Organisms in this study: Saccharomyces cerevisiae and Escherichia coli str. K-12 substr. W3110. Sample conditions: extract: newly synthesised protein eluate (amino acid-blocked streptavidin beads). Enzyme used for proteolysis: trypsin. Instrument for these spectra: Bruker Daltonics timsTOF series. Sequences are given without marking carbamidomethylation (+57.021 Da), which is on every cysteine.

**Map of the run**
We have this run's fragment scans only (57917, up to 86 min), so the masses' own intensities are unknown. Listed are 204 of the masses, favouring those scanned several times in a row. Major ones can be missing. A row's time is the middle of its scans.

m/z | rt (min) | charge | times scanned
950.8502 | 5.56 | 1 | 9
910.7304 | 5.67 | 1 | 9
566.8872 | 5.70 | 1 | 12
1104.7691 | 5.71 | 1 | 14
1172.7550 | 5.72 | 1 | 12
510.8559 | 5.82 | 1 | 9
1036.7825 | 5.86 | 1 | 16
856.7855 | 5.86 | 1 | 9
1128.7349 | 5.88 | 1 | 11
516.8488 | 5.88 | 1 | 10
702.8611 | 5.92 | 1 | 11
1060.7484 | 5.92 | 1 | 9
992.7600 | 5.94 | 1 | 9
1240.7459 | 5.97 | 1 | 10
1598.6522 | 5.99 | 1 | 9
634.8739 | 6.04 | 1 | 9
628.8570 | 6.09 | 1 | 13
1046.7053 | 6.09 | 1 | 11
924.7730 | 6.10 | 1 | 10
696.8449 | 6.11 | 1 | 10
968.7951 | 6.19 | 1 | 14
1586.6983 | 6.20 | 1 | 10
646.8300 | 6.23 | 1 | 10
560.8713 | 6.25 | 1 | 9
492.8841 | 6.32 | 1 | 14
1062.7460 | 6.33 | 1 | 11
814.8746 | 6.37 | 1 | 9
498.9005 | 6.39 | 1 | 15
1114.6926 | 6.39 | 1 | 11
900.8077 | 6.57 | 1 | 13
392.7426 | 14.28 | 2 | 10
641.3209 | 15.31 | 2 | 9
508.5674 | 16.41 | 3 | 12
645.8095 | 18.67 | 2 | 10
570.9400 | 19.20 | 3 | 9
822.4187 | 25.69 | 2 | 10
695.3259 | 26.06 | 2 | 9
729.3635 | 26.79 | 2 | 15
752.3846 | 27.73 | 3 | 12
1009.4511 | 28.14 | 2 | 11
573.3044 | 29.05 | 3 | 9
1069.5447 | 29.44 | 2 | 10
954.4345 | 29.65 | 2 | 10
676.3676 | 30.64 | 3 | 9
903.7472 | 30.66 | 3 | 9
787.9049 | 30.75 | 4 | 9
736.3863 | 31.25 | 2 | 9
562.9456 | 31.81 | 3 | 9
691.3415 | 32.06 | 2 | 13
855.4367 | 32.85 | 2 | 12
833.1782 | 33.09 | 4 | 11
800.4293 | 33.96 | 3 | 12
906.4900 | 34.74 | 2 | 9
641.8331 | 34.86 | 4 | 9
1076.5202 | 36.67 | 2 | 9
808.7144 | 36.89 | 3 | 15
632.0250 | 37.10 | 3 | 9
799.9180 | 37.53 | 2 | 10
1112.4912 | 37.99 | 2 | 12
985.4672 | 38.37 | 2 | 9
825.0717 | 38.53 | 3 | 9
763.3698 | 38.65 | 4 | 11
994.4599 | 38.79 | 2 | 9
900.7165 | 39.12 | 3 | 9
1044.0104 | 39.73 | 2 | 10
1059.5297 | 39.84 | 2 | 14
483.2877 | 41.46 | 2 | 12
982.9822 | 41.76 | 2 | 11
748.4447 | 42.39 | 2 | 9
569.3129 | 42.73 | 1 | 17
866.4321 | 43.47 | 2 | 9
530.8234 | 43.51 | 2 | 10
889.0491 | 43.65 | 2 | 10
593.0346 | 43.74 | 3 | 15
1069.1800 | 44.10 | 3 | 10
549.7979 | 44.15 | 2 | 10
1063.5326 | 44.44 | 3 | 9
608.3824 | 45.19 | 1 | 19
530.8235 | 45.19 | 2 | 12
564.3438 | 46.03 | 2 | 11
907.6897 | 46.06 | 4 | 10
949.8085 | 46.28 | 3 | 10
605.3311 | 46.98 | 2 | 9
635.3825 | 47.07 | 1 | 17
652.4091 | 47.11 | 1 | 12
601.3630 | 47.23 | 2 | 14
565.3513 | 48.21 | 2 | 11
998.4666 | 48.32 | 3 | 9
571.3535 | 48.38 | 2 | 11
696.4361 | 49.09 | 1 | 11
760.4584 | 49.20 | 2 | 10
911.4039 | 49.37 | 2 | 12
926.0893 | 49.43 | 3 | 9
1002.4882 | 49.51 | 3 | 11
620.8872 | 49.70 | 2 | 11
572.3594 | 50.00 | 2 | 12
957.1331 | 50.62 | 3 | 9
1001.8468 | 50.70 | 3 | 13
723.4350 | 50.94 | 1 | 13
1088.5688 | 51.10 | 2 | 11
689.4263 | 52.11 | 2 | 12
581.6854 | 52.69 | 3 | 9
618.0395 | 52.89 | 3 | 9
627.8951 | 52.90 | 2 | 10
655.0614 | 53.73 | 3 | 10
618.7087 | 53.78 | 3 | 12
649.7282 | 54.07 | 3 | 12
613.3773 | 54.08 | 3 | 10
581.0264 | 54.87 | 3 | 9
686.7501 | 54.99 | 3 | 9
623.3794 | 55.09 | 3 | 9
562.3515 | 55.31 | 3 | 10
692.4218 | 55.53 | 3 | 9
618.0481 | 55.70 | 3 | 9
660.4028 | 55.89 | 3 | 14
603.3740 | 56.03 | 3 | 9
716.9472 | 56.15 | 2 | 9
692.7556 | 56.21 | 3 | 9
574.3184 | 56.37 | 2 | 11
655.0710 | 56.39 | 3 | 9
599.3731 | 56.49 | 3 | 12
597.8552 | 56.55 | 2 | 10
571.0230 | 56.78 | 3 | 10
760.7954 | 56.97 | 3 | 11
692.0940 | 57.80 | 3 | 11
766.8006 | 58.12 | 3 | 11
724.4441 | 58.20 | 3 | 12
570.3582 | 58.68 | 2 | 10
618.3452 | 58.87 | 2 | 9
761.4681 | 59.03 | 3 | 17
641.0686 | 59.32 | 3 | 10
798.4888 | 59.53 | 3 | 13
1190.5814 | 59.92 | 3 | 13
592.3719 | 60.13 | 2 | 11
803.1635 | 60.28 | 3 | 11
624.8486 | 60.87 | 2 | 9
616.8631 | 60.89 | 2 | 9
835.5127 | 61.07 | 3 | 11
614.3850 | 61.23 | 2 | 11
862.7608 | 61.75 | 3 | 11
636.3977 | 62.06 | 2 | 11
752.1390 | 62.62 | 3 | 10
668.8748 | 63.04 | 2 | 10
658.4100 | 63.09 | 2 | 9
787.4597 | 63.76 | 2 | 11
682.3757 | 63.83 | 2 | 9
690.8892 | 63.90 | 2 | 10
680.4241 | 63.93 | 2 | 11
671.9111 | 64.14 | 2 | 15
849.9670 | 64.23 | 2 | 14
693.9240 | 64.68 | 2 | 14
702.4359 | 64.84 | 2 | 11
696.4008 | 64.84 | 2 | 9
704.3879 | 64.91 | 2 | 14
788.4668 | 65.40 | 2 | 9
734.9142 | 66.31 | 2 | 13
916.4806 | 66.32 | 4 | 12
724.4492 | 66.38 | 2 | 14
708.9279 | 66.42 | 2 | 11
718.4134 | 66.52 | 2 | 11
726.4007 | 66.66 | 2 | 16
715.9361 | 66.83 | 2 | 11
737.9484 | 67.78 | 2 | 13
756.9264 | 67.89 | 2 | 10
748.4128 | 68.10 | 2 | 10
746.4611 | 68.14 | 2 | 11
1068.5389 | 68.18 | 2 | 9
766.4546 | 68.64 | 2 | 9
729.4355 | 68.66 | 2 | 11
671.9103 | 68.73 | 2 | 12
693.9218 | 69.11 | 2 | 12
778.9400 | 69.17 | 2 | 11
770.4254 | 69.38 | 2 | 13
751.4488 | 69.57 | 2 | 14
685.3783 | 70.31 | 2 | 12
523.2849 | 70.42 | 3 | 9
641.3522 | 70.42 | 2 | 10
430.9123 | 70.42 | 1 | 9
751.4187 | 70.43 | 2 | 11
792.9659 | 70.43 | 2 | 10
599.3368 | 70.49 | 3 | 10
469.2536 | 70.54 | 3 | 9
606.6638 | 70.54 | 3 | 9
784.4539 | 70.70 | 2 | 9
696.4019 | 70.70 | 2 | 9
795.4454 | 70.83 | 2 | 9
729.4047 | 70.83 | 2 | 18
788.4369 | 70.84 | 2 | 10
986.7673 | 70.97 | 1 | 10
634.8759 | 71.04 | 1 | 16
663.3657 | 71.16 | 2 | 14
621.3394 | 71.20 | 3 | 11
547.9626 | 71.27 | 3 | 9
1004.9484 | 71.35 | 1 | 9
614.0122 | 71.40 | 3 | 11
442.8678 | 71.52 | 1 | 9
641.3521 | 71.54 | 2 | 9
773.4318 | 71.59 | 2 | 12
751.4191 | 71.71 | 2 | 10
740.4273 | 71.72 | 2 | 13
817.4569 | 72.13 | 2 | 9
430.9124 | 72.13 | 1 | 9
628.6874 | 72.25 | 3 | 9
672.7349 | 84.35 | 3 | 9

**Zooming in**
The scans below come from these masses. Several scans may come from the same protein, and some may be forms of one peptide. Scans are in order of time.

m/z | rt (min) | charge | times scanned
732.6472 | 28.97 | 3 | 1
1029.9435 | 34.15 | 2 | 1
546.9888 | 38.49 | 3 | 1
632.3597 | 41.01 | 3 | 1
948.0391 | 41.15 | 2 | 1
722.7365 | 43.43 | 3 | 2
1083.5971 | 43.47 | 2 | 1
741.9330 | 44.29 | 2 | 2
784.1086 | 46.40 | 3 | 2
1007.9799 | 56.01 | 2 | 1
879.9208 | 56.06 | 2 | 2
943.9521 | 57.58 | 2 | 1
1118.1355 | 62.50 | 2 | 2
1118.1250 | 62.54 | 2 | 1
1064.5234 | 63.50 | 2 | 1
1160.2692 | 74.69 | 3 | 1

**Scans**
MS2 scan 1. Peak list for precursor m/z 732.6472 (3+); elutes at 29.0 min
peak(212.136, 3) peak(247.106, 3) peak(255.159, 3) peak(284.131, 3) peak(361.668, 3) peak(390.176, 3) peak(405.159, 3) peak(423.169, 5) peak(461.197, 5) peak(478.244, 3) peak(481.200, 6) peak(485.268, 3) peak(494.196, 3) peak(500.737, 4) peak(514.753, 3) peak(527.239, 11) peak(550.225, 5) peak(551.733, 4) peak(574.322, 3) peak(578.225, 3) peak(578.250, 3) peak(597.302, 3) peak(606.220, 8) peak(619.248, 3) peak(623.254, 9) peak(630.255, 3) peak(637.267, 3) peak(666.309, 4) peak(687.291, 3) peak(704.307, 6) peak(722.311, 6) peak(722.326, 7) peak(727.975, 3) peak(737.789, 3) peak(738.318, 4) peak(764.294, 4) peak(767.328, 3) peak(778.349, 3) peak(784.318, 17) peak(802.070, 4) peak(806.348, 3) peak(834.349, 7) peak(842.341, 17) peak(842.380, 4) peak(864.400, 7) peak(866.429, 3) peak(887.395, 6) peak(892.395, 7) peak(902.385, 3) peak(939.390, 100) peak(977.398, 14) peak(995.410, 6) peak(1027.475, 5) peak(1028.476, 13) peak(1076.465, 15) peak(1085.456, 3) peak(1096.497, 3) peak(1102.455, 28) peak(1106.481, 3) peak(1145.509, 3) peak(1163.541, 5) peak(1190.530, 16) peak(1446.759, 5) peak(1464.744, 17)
Peaks accounted for: 390.176: y3; 405.159: b3-H2O; 423.169: b3; 461.197: y8-H2O²⁺; 527.239: y4; 550.225: internal PGEEH; 551.733: y9²⁺; 606.220: b5-NH3; 623.254: b5; 704.307: b6-H2O; 722.311: b6; 778.349: y14-H2O²⁺; 842.341: y7; 887.395: y16²⁺; 939.390: y8; 977.398: b9-H2O; 995.410: b9; 1076.465: b10-H2O; 1102.455: y9
Peptide matches:
- QYMAEVESGVYPGEEHSFH [almost certain, 99%]
From: 3-methyl-2-oxobutanoate hydroxymethyltransferase (panB, P31057)

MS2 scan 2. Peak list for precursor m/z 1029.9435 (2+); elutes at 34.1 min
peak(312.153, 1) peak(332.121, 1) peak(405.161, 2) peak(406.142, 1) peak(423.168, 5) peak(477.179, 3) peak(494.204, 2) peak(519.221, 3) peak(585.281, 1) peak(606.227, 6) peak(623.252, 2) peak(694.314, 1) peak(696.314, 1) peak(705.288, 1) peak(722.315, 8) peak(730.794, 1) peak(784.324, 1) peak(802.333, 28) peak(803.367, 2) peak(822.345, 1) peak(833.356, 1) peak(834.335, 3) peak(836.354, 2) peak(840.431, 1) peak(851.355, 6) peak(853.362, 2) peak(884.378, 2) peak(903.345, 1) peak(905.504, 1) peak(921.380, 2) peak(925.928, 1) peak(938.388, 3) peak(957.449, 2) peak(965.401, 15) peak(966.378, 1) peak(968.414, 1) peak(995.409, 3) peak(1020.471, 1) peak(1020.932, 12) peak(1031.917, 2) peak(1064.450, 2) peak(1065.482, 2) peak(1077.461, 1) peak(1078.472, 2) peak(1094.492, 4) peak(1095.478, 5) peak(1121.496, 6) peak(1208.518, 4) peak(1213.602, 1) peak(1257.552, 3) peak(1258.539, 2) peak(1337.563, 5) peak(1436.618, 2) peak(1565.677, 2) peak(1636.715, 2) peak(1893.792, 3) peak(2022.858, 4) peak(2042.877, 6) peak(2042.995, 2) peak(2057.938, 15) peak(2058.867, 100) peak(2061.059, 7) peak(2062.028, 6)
Against scan 1, the neutral mass is about 137.05 Da lighter. Shared peaks include that scan's b3, b5, b6 and b9. Shifted by that mass: that scan's y7 to 705.288 (y6 here), y8 to 802.333 (y7 here), y9 to 965.401 (y8 here).
Peaks accounted for: 405.161: b3-H2O; 406.142: b3-NH3; 423.168: b3; 477.179: b4-NH3; 494.204: b4; 519.221: y4; 606.227: b5-NH3; 623.252: b5; 705.288: y6; 722.315: b6; 784.324: y7-H2O; 802.333: y7; 833.356: b7-H2O; 834.335: b7-NH3; 851.355: b7; 884.378: y16²⁺; 921.380: b8-NH3; 938.388: b8; 965.401: y8; 995.409: b9; 1020.932: parent-H2O²⁺; 1064.450: y9; 1077.461: b10-NH3; 1094.492: b10; 1121.496: y10; 1208.518: y11; 1257.552: b11; 1337.563: y12; 1436.618: y13; 1565.677: y14; 1636.715: y15; 1893.792: b17; 2058.867: parent
Peptide matches:
- QYMAEVESGVYPGEEHSF [almost certain, 99%]
From: 3-methyl-2-oxobutanoate hydroxymethyltransferase (panB, P31057)

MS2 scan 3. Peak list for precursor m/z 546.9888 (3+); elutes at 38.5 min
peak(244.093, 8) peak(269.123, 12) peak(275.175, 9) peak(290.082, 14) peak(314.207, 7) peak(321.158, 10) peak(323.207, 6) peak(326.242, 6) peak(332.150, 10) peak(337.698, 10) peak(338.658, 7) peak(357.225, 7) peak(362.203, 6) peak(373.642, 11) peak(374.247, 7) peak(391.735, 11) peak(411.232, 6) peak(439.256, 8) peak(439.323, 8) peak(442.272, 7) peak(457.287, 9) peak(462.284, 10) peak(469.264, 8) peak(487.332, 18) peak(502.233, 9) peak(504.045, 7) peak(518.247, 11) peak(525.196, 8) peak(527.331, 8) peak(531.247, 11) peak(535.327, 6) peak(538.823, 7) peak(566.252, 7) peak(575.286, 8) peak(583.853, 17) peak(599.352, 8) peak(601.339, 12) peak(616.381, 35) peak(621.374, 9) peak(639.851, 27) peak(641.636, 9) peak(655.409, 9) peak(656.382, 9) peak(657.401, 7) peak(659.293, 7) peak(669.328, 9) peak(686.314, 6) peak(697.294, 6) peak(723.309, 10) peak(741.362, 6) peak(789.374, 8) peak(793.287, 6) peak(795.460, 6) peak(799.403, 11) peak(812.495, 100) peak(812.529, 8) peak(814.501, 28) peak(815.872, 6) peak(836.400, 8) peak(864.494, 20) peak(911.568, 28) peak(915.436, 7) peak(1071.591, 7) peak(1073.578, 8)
Peaks accounted for: 326.242: b3; 357.225: y3-NH3; 374.247: y3; 439.256: internal PVEL; 439.323: b4; 487.332: y4; 502.233: internal VLEC; 599.352: y5-NH3; 616.381: y5; 795.460: y7-NH3; 812.495: y7; 911.568: y8; 1071.591: y9
Peptide matches:
- LLVLECVPVELAKR [almost certain, 99%]
From: 3-methyl-2-oxobutanoate hydroxymethyltransferase (panB, P31057)

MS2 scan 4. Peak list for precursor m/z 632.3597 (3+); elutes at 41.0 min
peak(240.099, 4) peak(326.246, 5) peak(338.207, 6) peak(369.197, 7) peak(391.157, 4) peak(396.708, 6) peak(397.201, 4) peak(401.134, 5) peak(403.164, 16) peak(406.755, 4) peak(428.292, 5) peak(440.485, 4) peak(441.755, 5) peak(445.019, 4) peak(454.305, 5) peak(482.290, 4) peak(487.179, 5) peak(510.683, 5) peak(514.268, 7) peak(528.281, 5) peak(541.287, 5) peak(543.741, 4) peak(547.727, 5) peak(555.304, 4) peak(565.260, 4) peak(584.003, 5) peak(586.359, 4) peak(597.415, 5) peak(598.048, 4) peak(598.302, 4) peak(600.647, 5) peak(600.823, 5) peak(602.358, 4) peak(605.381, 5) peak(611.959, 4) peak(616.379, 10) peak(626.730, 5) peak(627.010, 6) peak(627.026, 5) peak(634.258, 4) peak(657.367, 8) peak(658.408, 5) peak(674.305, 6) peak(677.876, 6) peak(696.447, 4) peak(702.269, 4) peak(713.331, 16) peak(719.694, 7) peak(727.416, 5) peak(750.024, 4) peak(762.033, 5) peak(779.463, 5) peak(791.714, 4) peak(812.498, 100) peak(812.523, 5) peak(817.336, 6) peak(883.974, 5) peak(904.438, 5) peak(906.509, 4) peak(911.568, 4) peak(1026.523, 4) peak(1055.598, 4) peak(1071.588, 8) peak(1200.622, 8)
Against scan 3, the neutral mass is about 256.11 Da heavier. Shared peaks include scan 3's y5, y7, y8 and y9.
Peaks accounted for: 240.099: b3-NH3; 326.246: internal LLV; 403.164: internal LEC; 406.755: y7²⁺; 454.305: internal QLLV; 600.823: y10²⁺; 616.379: y5; 657.367: y11²⁺; 812.498: y7; 911.568: y8; 1071.588: y9
Peptide matches:
- GAQLLVLECVPVELAKR [highly likely, 90%]
From: 3-methyl-2-oxobutanoate hydroxymethyltransferase (panB, P31057)

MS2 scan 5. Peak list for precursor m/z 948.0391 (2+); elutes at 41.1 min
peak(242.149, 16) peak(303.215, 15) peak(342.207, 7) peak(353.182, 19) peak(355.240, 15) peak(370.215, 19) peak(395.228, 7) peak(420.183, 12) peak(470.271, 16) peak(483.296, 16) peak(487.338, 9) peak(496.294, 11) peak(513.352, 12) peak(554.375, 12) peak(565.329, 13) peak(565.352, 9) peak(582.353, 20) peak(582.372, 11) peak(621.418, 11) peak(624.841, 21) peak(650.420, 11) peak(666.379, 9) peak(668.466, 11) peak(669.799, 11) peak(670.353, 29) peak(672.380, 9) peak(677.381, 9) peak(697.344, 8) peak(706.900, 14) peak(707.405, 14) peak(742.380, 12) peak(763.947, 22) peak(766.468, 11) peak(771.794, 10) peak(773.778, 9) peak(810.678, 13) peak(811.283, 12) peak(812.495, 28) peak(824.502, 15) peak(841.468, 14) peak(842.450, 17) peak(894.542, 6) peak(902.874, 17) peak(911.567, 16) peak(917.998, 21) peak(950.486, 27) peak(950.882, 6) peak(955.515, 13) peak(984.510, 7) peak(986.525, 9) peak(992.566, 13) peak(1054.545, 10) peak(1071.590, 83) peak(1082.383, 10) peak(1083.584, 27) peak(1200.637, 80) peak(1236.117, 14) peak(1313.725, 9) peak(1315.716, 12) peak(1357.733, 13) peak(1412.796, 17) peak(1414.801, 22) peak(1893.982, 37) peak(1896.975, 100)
The same neutral mass as scan 4, at another charge and at about the same time. Recurring here: scan 4's y7, y8 and y9.
Peaks accounted for: 303.215: y2; 353.182: b4-NH3; 370.215: b4; 483.296: b5; 487.338: y4; 565.329: b6-NH3; 582.353: b6; 706.900: y12²⁺; 707.405: y12²⁺ M+1; 812.495: y7; 824.502: b8; 894.542: y8-NH3; 911.567: y8; 984.510: b9; 1071.590: y9; 1083.584: b10; 1200.637: y10; 1313.725: y11; 1412.796: y12
Peptide matches:
- GAQLLVLECVPVELAKR [almost certain, 98%]
From: 3-methyl-2-oxobutanoate hydroxymethyltransferase (panB, P31057)

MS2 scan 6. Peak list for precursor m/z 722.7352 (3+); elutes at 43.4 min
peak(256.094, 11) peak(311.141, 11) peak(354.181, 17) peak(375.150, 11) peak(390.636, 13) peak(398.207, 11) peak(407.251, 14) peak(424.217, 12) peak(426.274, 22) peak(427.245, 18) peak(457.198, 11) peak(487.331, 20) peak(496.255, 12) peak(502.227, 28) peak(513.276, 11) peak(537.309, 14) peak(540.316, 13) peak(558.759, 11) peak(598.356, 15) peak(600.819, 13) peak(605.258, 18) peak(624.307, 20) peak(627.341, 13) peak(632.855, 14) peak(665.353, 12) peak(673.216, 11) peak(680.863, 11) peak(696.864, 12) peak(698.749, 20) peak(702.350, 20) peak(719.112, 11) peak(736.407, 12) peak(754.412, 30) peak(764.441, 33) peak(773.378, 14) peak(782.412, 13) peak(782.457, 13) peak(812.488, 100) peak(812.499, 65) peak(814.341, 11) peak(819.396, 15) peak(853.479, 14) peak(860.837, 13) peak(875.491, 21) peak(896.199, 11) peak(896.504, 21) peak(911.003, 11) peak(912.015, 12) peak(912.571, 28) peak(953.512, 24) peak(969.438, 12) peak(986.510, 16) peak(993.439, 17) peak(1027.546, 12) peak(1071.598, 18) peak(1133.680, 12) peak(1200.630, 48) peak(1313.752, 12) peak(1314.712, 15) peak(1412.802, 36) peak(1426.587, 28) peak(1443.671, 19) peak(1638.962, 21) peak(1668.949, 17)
Relative to scan 5, this peptide measures about 271.12 Da heavier. Recurring here: scan 5's y4, y7, y9, y10 and y12. Shifted by that mass: that scan's b5 to 754.412 (b8 here), b6 to 853.479 (b9 here).
Peaks accounted for: 311.141: b4-H2O; 426.274: internal AQLL; 487.331: y4; 598.356: y5-H2O; 600.819: y10²⁺; 624.307: b7-NH3; 736.407: b8-H2O; 754.412: b8; 812.499: y7; 853.479: b9; 875.491: y15-NH3²⁺; 911.003: y16-NH3²⁺; 1071.598: y9; 1200.630: y10; 1412.802: y12; 1638.962: y14
Peptide matches:
- EAAGAQLLVLECVPVELAKR [highly likely, 90%]
From: 3-methyl-2-oxobutanoate hydroxymethyltransferase (panB, P31057)

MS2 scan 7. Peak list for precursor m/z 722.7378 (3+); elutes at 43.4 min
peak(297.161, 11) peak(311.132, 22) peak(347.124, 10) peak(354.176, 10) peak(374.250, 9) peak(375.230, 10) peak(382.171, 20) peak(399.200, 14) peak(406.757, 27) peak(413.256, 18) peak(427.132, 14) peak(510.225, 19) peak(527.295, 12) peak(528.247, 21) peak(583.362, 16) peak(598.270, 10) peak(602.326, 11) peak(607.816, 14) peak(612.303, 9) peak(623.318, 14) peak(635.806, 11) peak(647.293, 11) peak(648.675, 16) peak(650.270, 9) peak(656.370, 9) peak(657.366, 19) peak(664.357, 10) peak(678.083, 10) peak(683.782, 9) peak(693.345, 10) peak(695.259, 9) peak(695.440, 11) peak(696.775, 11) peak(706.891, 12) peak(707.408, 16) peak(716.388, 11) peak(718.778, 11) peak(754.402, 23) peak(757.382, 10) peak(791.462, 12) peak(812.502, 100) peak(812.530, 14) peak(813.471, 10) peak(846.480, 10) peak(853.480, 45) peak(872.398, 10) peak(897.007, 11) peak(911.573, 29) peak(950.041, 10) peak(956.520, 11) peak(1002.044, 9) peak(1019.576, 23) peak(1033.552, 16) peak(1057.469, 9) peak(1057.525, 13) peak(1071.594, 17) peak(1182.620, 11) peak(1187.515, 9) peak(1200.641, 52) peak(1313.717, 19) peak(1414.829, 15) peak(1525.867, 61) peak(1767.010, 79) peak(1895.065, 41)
Same precursor as scan 6 and at about the same time. Shared peaks include scan 6's b8, b9, y7, y9 and y10.
Peaks accounted for: 311.132: b4-H2O; 374.250: y3; 382.171: b5-H2O; 406.757: y7²⁺; 510.225: b6-H2O; 527.295: y9-H2O²⁺; 528.247: b6; 623.318: b7-H2O; 657.366: y11²⁺; 706.891: y12²⁺; 754.402: b8; 812.502: y7; 853.480: b9; 911.573: y8; 1071.594: y9; 1182.620: y10-H2O; 1200.641: y10; 1313.717: y11; 1525.867: y13; 1767.010: y15; 1895.065: y17
Peptide matches:
- EAAGAQLLVLECVPVELAKR [almost certain, 99%]
From: 3-methyl-2-oxobutanoate hydroxymethyltransferase (panB, P31057)

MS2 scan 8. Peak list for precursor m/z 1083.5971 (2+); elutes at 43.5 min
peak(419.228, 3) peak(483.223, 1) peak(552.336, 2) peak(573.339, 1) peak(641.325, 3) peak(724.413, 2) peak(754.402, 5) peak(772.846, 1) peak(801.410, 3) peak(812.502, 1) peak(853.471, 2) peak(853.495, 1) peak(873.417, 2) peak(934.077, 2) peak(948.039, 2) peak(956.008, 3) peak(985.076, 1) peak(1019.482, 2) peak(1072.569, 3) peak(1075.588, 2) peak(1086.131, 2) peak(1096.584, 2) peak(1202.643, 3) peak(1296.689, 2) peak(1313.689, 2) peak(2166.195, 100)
Same neutral mass as scan 6, in a different charge state and at about the same time. Recurring here: scan 6's b8, b9 and y7.
Peaks accounted for: 641.325: b7; 754.402: b8; 812.502: y7; 853.471: b9; 948.039: y17²⁺; 1296.689: y11-NH3; 2166.195: parent
Peptide matches:
- EAAGAQLLVLECVPVELAKR [highly likely, 90%]
From: 3-methyl-2-oxobutanoate hydroxymethyltransferase (panB, P31057)

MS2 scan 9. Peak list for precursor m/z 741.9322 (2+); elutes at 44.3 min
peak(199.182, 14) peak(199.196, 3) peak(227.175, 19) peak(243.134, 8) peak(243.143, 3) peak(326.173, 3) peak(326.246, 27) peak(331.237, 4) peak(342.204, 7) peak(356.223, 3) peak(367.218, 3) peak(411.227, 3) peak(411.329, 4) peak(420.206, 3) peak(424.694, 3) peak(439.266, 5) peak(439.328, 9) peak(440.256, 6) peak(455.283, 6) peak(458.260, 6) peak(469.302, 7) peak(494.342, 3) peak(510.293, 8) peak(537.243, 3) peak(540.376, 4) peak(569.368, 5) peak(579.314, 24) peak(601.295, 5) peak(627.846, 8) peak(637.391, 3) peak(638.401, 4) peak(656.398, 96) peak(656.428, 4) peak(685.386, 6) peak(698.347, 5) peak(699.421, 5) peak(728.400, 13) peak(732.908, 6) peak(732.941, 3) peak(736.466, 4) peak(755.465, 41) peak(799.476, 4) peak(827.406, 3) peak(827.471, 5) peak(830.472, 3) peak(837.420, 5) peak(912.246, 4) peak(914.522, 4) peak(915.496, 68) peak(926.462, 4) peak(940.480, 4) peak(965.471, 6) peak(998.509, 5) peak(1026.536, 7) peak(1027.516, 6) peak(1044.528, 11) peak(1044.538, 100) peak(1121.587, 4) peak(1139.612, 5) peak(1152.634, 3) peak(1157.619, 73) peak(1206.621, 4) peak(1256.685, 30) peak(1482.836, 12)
Against scan 3, this peptide measures about 156.09 Da lighter. Shared peaks include scan 3's b3 and b4. Moved by the same mass: scan 3's y4 to 331.237 (y3 here), y7 to 656.398 (y6 here), y8 to 755.465 (y7 here), y9 to 915.496 (y8 here).
Peaks accounted for: 199.182: a2; 227.175: b2; 243.134: internal LE; 326.173: internal PVE; 326.246: b3; 331.237: y3; 342.204: internal VLE; 411.329: a4; 439.328: b4; 455.283: internal LVLE; 510.293: internal PVELA; 579.314: y10²⁺; 656.398: y6; 685.386: y12²⁺; 728.400: b6; 755.465: y7; 799.476: a7; 827.471: b7; 915.496: y8; 1026.536: y9-H2O; 1027.516: y9-NH3; 1044.538: y9; 1139.612: y10-H2O; 1152.634: b10; 1157.619: y10; 1256.685: y11
Peptide matches:
- LLVLECVPVELAK [almost certain, 99%]
From: 3-methyl-2-oxobutanoate hydroxymethyltransferase (panB, P31057)

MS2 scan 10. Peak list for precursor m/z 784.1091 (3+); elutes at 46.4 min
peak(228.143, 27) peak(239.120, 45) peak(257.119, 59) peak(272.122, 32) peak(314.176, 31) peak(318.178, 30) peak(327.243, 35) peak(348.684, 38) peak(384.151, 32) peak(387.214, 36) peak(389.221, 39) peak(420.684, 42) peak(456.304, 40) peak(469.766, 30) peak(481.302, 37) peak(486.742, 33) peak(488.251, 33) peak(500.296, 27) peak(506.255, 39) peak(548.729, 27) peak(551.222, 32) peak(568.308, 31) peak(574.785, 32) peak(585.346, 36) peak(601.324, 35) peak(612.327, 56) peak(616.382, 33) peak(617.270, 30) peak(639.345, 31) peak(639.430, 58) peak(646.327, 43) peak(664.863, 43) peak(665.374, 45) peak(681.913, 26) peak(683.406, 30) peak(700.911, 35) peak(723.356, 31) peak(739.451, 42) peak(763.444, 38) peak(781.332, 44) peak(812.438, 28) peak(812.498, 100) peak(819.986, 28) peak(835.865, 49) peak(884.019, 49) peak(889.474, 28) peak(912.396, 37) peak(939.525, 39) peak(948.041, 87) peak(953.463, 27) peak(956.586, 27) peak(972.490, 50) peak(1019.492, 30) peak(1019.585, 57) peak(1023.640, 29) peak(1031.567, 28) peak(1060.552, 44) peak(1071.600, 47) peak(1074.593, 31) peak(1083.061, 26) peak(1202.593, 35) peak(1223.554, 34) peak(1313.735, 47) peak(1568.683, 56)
Compared with scan 7, this peptide measures about 184.11 Da heavier. Recurring here: that scan's y7, y9 and y11.
Peaks accounted for: 314.176: b3; 616.382: y5; 763.444: y13²⁺; 812.498: y7; 819.986: y14²⁺; 884.019: y15²⁺; 939.525: y17-NH3²⁺; 948.041: y17²⁺; 1019.585: b11-H2O; 1071.600: y9; 1074.593: y20-H2O²⁺; 1313.735: y11
Peptide matches:
- ALEAAGAQLLVLECVPVELAKR [highly likely, 90%]
From: 3-methyl-2-oxobutanoate hydroxymethyltransferase (panB, P31057)

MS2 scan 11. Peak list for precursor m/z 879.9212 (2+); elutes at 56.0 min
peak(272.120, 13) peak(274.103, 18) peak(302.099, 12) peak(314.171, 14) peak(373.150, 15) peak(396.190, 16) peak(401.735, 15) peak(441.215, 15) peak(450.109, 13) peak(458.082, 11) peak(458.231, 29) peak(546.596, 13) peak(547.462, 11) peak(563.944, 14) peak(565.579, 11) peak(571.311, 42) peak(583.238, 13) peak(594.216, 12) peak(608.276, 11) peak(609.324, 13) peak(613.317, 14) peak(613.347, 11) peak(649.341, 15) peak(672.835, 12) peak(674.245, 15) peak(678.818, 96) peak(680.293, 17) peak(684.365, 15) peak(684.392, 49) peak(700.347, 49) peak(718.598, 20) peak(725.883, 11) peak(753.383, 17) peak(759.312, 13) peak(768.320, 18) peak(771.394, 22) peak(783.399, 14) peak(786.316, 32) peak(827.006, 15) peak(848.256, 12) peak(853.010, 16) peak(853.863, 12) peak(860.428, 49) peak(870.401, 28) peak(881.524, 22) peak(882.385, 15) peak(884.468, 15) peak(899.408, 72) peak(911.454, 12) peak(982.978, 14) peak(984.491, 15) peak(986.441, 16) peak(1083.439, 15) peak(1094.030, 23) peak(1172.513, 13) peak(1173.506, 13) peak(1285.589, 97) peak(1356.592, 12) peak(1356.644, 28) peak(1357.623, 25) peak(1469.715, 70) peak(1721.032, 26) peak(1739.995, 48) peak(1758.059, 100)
Peaks accounted for: 272.120: y3-H2O; 274.103: a3; 302.099: b3; 314.171: internal ALE; 768.320: b8-H2O; 786.316: b8; 860.428: y9; 882.385: b9-NH3; 899.408: b9; 986.441: b10; 1083.439: b11-H2O; 1172.513: b12; 1173.506: b12 M+1; 1285.589: b13; 1356.644: b14; 1469.715: b15
Peptide matches:
- GDEAGDQLLSDALALEAA [highly likely, 90%]
From: 3-methyl-2-oxobutanoate hydroxymethyltransferase (panB, P31057)

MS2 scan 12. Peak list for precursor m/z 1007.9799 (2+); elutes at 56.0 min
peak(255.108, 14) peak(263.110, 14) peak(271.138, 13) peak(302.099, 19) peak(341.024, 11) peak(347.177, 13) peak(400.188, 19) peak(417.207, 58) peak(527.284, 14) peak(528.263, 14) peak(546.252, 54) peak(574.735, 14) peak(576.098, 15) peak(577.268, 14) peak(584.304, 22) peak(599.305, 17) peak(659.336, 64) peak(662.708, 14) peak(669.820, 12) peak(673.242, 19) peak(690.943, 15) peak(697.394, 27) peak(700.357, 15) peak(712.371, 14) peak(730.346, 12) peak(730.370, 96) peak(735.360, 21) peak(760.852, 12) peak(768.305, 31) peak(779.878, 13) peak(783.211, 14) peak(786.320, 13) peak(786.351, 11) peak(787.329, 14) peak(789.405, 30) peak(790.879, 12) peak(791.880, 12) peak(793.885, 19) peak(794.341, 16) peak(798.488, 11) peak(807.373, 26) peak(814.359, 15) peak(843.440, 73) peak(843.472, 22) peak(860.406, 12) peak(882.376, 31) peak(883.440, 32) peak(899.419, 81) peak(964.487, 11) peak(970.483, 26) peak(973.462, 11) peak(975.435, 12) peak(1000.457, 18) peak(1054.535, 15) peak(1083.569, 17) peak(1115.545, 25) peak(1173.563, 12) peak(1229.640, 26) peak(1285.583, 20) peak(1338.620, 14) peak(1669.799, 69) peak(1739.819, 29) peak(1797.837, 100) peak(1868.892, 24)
Against scan 11, this peptide measures about 256.12 Da heavier. Shared peaks include scan 11's b3, b8, b9 and b13.
Peaks accounted for: 271.138: internal AAGA; 302.099: b3; 400.188: y5-NH3; 417.207: y5; 546.252: y6; 659.336: y7; 673.242: b7; 712.371: y8-H2O; 730.370: y8; 768.305: b8-H2O; 786.320: b8; 843.472: y9; 882.376: b9-NH3; 899.419: b9; 1229.640: y13; 1285.583: b13; 1338.620: b14-H2O; 1669.799: b17; 1797.837: b19; 1868.892: b20
Peptide matches:
- GDEAGDQLLSDALALEAAGAQ [almost certain, 99%]
From: 3-methyl-2-oxobutanoate hydroxymethyltransferase (panB, P31057)

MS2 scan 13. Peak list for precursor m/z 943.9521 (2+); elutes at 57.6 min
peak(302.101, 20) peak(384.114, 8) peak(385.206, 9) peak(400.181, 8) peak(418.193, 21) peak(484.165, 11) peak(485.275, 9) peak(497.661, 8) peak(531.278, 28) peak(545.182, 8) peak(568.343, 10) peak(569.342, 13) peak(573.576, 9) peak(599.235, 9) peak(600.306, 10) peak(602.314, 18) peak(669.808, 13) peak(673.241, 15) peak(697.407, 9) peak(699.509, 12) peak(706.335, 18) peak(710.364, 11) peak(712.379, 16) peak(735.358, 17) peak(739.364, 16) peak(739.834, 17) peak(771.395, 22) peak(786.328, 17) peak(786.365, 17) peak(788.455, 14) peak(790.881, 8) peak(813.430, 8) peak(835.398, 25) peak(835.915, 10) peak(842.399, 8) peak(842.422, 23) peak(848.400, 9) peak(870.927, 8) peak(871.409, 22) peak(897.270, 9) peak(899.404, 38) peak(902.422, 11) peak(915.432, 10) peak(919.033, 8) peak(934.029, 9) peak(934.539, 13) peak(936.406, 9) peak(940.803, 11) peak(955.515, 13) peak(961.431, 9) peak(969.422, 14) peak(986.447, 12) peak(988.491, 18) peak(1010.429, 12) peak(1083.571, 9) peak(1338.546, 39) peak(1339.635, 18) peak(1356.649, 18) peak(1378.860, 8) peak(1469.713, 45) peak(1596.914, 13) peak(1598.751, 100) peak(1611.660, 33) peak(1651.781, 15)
Against scan 12, this peptide measures about 128.06 Da lighter. Shared peaks include that scan's b3, b7, b8 and b9. Shifted by that mass: that scan's y6 to 418.193 (y5 here), y7 to 531.278 (y6 here), y8 to 602.314 (y7 here).
Peaks accounted for: 302.101: b3; 385.206: internal ALEA; 400.181: y5-H2O; 418.193: y5; 531.278: y6; 545.182: b6; 602.314: y7; 673.241: b7; 786.328: b8; 871.409: a9; 899.404: b9; 969.422: b10-NH3; 986.447: b10; 988.491: y11; 1083.571: y12-H2O; 1469.713: b15; 1598.751: b16; 1651.781: b17-H2O
Peptide matches:
- GDEAGDQLLSDALALEAAGA [almost certain, 99%]
From: 3-methyl-2-oxobutanoate hydroxymethyltransferase (panB, P31057)

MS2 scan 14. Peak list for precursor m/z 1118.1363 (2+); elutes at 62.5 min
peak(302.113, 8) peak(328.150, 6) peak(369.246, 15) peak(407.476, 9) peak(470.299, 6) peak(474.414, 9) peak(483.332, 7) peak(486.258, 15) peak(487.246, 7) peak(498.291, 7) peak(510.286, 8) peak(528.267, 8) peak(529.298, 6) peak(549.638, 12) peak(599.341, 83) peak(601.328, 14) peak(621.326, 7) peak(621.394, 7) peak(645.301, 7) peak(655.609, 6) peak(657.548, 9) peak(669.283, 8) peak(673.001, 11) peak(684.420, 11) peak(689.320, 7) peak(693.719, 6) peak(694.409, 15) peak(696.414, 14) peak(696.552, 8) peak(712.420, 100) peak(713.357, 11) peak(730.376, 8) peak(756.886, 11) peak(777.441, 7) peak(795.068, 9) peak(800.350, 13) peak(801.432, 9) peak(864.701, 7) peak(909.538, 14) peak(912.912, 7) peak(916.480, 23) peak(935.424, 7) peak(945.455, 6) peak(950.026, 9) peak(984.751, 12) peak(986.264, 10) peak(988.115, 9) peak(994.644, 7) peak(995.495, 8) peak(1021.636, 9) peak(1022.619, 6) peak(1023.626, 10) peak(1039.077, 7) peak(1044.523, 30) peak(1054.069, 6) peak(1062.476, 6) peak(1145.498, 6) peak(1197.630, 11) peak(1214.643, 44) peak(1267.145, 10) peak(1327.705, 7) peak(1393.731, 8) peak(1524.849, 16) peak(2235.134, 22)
Peaks accounted for: 510.286: b5-H2O; 528.267: y5-NH3; 599.341: b6; 694.409: b7-H2O; 712.420: b7; 916.480: y9; 1021.636: b10; 1044.523: y11; 1197.630: y13-NH3; 1214.643: y13; 1327.705: y14
Peptide matches:
- ITEALAIPVIGIGAGNVTDGQIL [highly likely, 90%]
From: 3-methyl-2-oxobutanoate hydroxymethyltransferase (panB, P31057)

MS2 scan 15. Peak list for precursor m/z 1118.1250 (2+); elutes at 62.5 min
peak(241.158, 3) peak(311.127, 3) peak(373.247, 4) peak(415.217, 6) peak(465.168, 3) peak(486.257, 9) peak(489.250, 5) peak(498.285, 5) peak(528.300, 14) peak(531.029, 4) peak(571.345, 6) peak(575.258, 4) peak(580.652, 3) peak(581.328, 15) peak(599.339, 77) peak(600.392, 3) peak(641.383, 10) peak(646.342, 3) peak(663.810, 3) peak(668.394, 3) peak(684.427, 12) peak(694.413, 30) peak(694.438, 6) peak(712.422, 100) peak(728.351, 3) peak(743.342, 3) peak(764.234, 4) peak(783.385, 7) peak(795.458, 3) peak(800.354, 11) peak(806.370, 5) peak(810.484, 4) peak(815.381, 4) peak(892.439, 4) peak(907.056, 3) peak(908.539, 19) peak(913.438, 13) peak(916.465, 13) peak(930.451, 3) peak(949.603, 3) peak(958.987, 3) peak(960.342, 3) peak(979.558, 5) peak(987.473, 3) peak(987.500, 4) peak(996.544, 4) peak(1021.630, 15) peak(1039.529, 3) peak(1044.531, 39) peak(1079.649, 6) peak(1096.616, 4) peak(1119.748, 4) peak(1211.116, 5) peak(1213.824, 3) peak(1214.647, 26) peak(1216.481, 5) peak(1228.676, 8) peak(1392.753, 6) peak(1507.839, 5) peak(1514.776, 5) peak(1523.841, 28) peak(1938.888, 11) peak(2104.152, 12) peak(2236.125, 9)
The same precursor as scan 14 and at about the same time. Recurring here: scan 14's b6, b7, b10, y9, y11 and y13.
Peaks accounted for: 373.247: y3; 415.217: b4; 528.300: b5; 571.345: a6; 581.328: b6-H2O; 599.339: b6; 646.342: y6; 684.427: a7; 694.413: b7-H2O; 712.422: b7; 908.539: b9; 916.465: y9; 987.500: y10; 1021.630: b10; 1044.531: y11; 1214.647: y13; 1523.841: y16; 2104.152: b22
Peptide matches:
- ITEALAIPVIGIGAGNVTDGQIL [almost certain, 99%]
From: 3-methyl-2-oxobutanoate hydroxymethyltransferase (panB, P31057)

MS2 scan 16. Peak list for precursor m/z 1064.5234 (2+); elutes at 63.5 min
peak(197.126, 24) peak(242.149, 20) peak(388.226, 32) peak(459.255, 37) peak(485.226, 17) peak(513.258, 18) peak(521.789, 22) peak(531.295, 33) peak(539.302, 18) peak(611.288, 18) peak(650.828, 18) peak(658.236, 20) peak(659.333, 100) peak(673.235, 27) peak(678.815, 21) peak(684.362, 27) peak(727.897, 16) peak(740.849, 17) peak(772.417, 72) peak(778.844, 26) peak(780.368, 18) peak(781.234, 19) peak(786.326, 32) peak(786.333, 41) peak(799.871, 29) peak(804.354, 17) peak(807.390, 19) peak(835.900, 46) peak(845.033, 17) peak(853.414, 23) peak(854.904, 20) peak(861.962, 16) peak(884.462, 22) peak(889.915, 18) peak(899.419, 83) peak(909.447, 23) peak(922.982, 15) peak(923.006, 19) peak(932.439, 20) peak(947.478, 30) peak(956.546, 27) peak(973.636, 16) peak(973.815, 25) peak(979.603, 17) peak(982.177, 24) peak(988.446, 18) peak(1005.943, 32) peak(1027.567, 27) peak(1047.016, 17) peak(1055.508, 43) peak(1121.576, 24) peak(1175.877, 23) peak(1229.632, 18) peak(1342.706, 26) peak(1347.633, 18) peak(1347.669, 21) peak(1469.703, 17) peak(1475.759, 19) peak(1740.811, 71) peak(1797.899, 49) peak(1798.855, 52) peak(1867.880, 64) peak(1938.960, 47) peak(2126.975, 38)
Relative to scan 12, this peptide measures about 113.09 Da heavier. The peaks in common include scan 12's b7, b8 and b9. Shifted by that mass: scan 12's y6 to 659.333 (y7 here), y7 to 772.417 (y8 here), y9 to 956.546 (y10 here), y13 to 1342.706 (y14 here).
Peaks accounted for: 242.149: y2-H2O; 388.226: y4; 459.255: y5; 513.258: y6-NH3; 659.333: y7; 673.235: b7; 772.417: y8; 786.326: b8; 899.419: b9; 956.546: y10; 1027.567: y11; 1055.508: parent-H2O²⁺; 1229.632: y13; 1342.706: y14; 1469.703: b15; 1740.811: b18; 1938.960: y20-NH3
Peptide matches:
- GDEAGDQLLSDALALEAAGAQL [highly likely, 90%]
From: 3-methyl-2-oxobutanoate hydroxymethyltransferase (panB, P31057)

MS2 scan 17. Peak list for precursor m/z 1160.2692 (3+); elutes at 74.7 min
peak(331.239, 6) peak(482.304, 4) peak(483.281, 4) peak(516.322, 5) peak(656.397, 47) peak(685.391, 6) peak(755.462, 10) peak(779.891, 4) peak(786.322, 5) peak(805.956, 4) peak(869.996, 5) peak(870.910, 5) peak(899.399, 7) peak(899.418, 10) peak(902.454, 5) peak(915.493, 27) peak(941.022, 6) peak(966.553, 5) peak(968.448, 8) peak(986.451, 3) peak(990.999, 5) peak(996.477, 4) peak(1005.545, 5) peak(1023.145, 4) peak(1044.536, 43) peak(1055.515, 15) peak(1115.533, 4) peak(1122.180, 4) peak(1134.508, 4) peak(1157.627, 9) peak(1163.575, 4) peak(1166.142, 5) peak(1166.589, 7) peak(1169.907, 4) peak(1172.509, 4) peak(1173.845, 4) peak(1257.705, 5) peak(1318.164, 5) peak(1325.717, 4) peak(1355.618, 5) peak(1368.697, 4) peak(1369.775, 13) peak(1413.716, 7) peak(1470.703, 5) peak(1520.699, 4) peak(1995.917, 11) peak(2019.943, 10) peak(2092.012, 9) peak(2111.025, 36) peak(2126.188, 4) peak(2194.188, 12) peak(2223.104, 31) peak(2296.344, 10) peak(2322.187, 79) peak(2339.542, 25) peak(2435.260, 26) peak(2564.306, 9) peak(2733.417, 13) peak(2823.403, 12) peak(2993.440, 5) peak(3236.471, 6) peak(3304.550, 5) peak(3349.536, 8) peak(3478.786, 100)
Compared with scan 12, the neutral mass is about 1463.84 Da heavier. Recurring here: scan 12's b8 and b9. Shifted by that mass: scan 12's y8 to 2194.188 (y21 here).
Peaks accounted for: 331.239: y3; 656.397: y6; 685.391: y12²⁺; 755.462: y7; 786.322: b8; 805.956: y14²⁺; 869.996: y16²⁺; 899.418: b9; 915.493: y8; 941.022: y18²⁺; 968.448: b10-H2O; 986.451: b10; 1005.545: y19²⁺; 1044.536: y9; 1157.627: y10; 1172.509: b12; 1369.775: y12; 2092.012: b22-H2O; 2194.188: y21; 2223.104: b23; 2322.187: b24; 2435.260: b25; 2564.306: b26; 2823.403: b28; 3478.786: parent
Peptide matches:
- GDEAGDQLLSDALALEAAGAQLLVLECVPVELAK [almost certain, 99%]
From: 3-methyl-2-oxobutanoate hydroxymethyltransferase (panB, P31057)

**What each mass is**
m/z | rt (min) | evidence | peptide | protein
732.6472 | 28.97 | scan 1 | QYMAEVESGVYPGEEHSFH | panB
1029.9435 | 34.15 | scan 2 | QYMAEVESGVYPGEEHSF | panB
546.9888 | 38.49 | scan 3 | LLVLECVPVELAKR | panB
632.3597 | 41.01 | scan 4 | GAQLLVLECVPVELAKR | panB
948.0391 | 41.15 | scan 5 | GAQLLVLECVPVELAKR | panB
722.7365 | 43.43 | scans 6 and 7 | EAAGAQLLVLECVPVELAKR | panB
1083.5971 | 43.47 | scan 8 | EAAGAQLLVLECVPVELAKR | panB
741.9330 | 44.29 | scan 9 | LLVLECVPVELAK | panB
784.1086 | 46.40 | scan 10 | ALEAAGAQLLVLECVPVELAKR | panB
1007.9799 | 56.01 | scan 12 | GDEAGDQLLSDALALEAAGAQ | panB
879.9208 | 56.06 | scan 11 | GDEAGDQLLSDALALEAA | panB
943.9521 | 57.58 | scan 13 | GDEAGDQLLSDALALEAAGA | panB
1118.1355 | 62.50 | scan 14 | ITEALAIPVIGIGAGNVTDGQIL | panB
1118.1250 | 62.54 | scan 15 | ITEALAIPVIGIGAGNVTDGQIL | panB
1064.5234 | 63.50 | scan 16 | GDEAGDQLLSDALALEAAGAQL | panB
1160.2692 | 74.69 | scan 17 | GDEAGDQLLSDALALEAAGAQLLVLECVPVELAK | panB

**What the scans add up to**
- Scans 1, 2, 3, 4, 5, 6, 7, 8, 9, 10, 11, 12, 13, 14, 15, 16 and 17: 13 peptides of 3-methyl-2-oxobutanoate hydroxymethyltransferase (panB, P31057). These scans cover residues 156-213 and 246-264 of its 264 residues.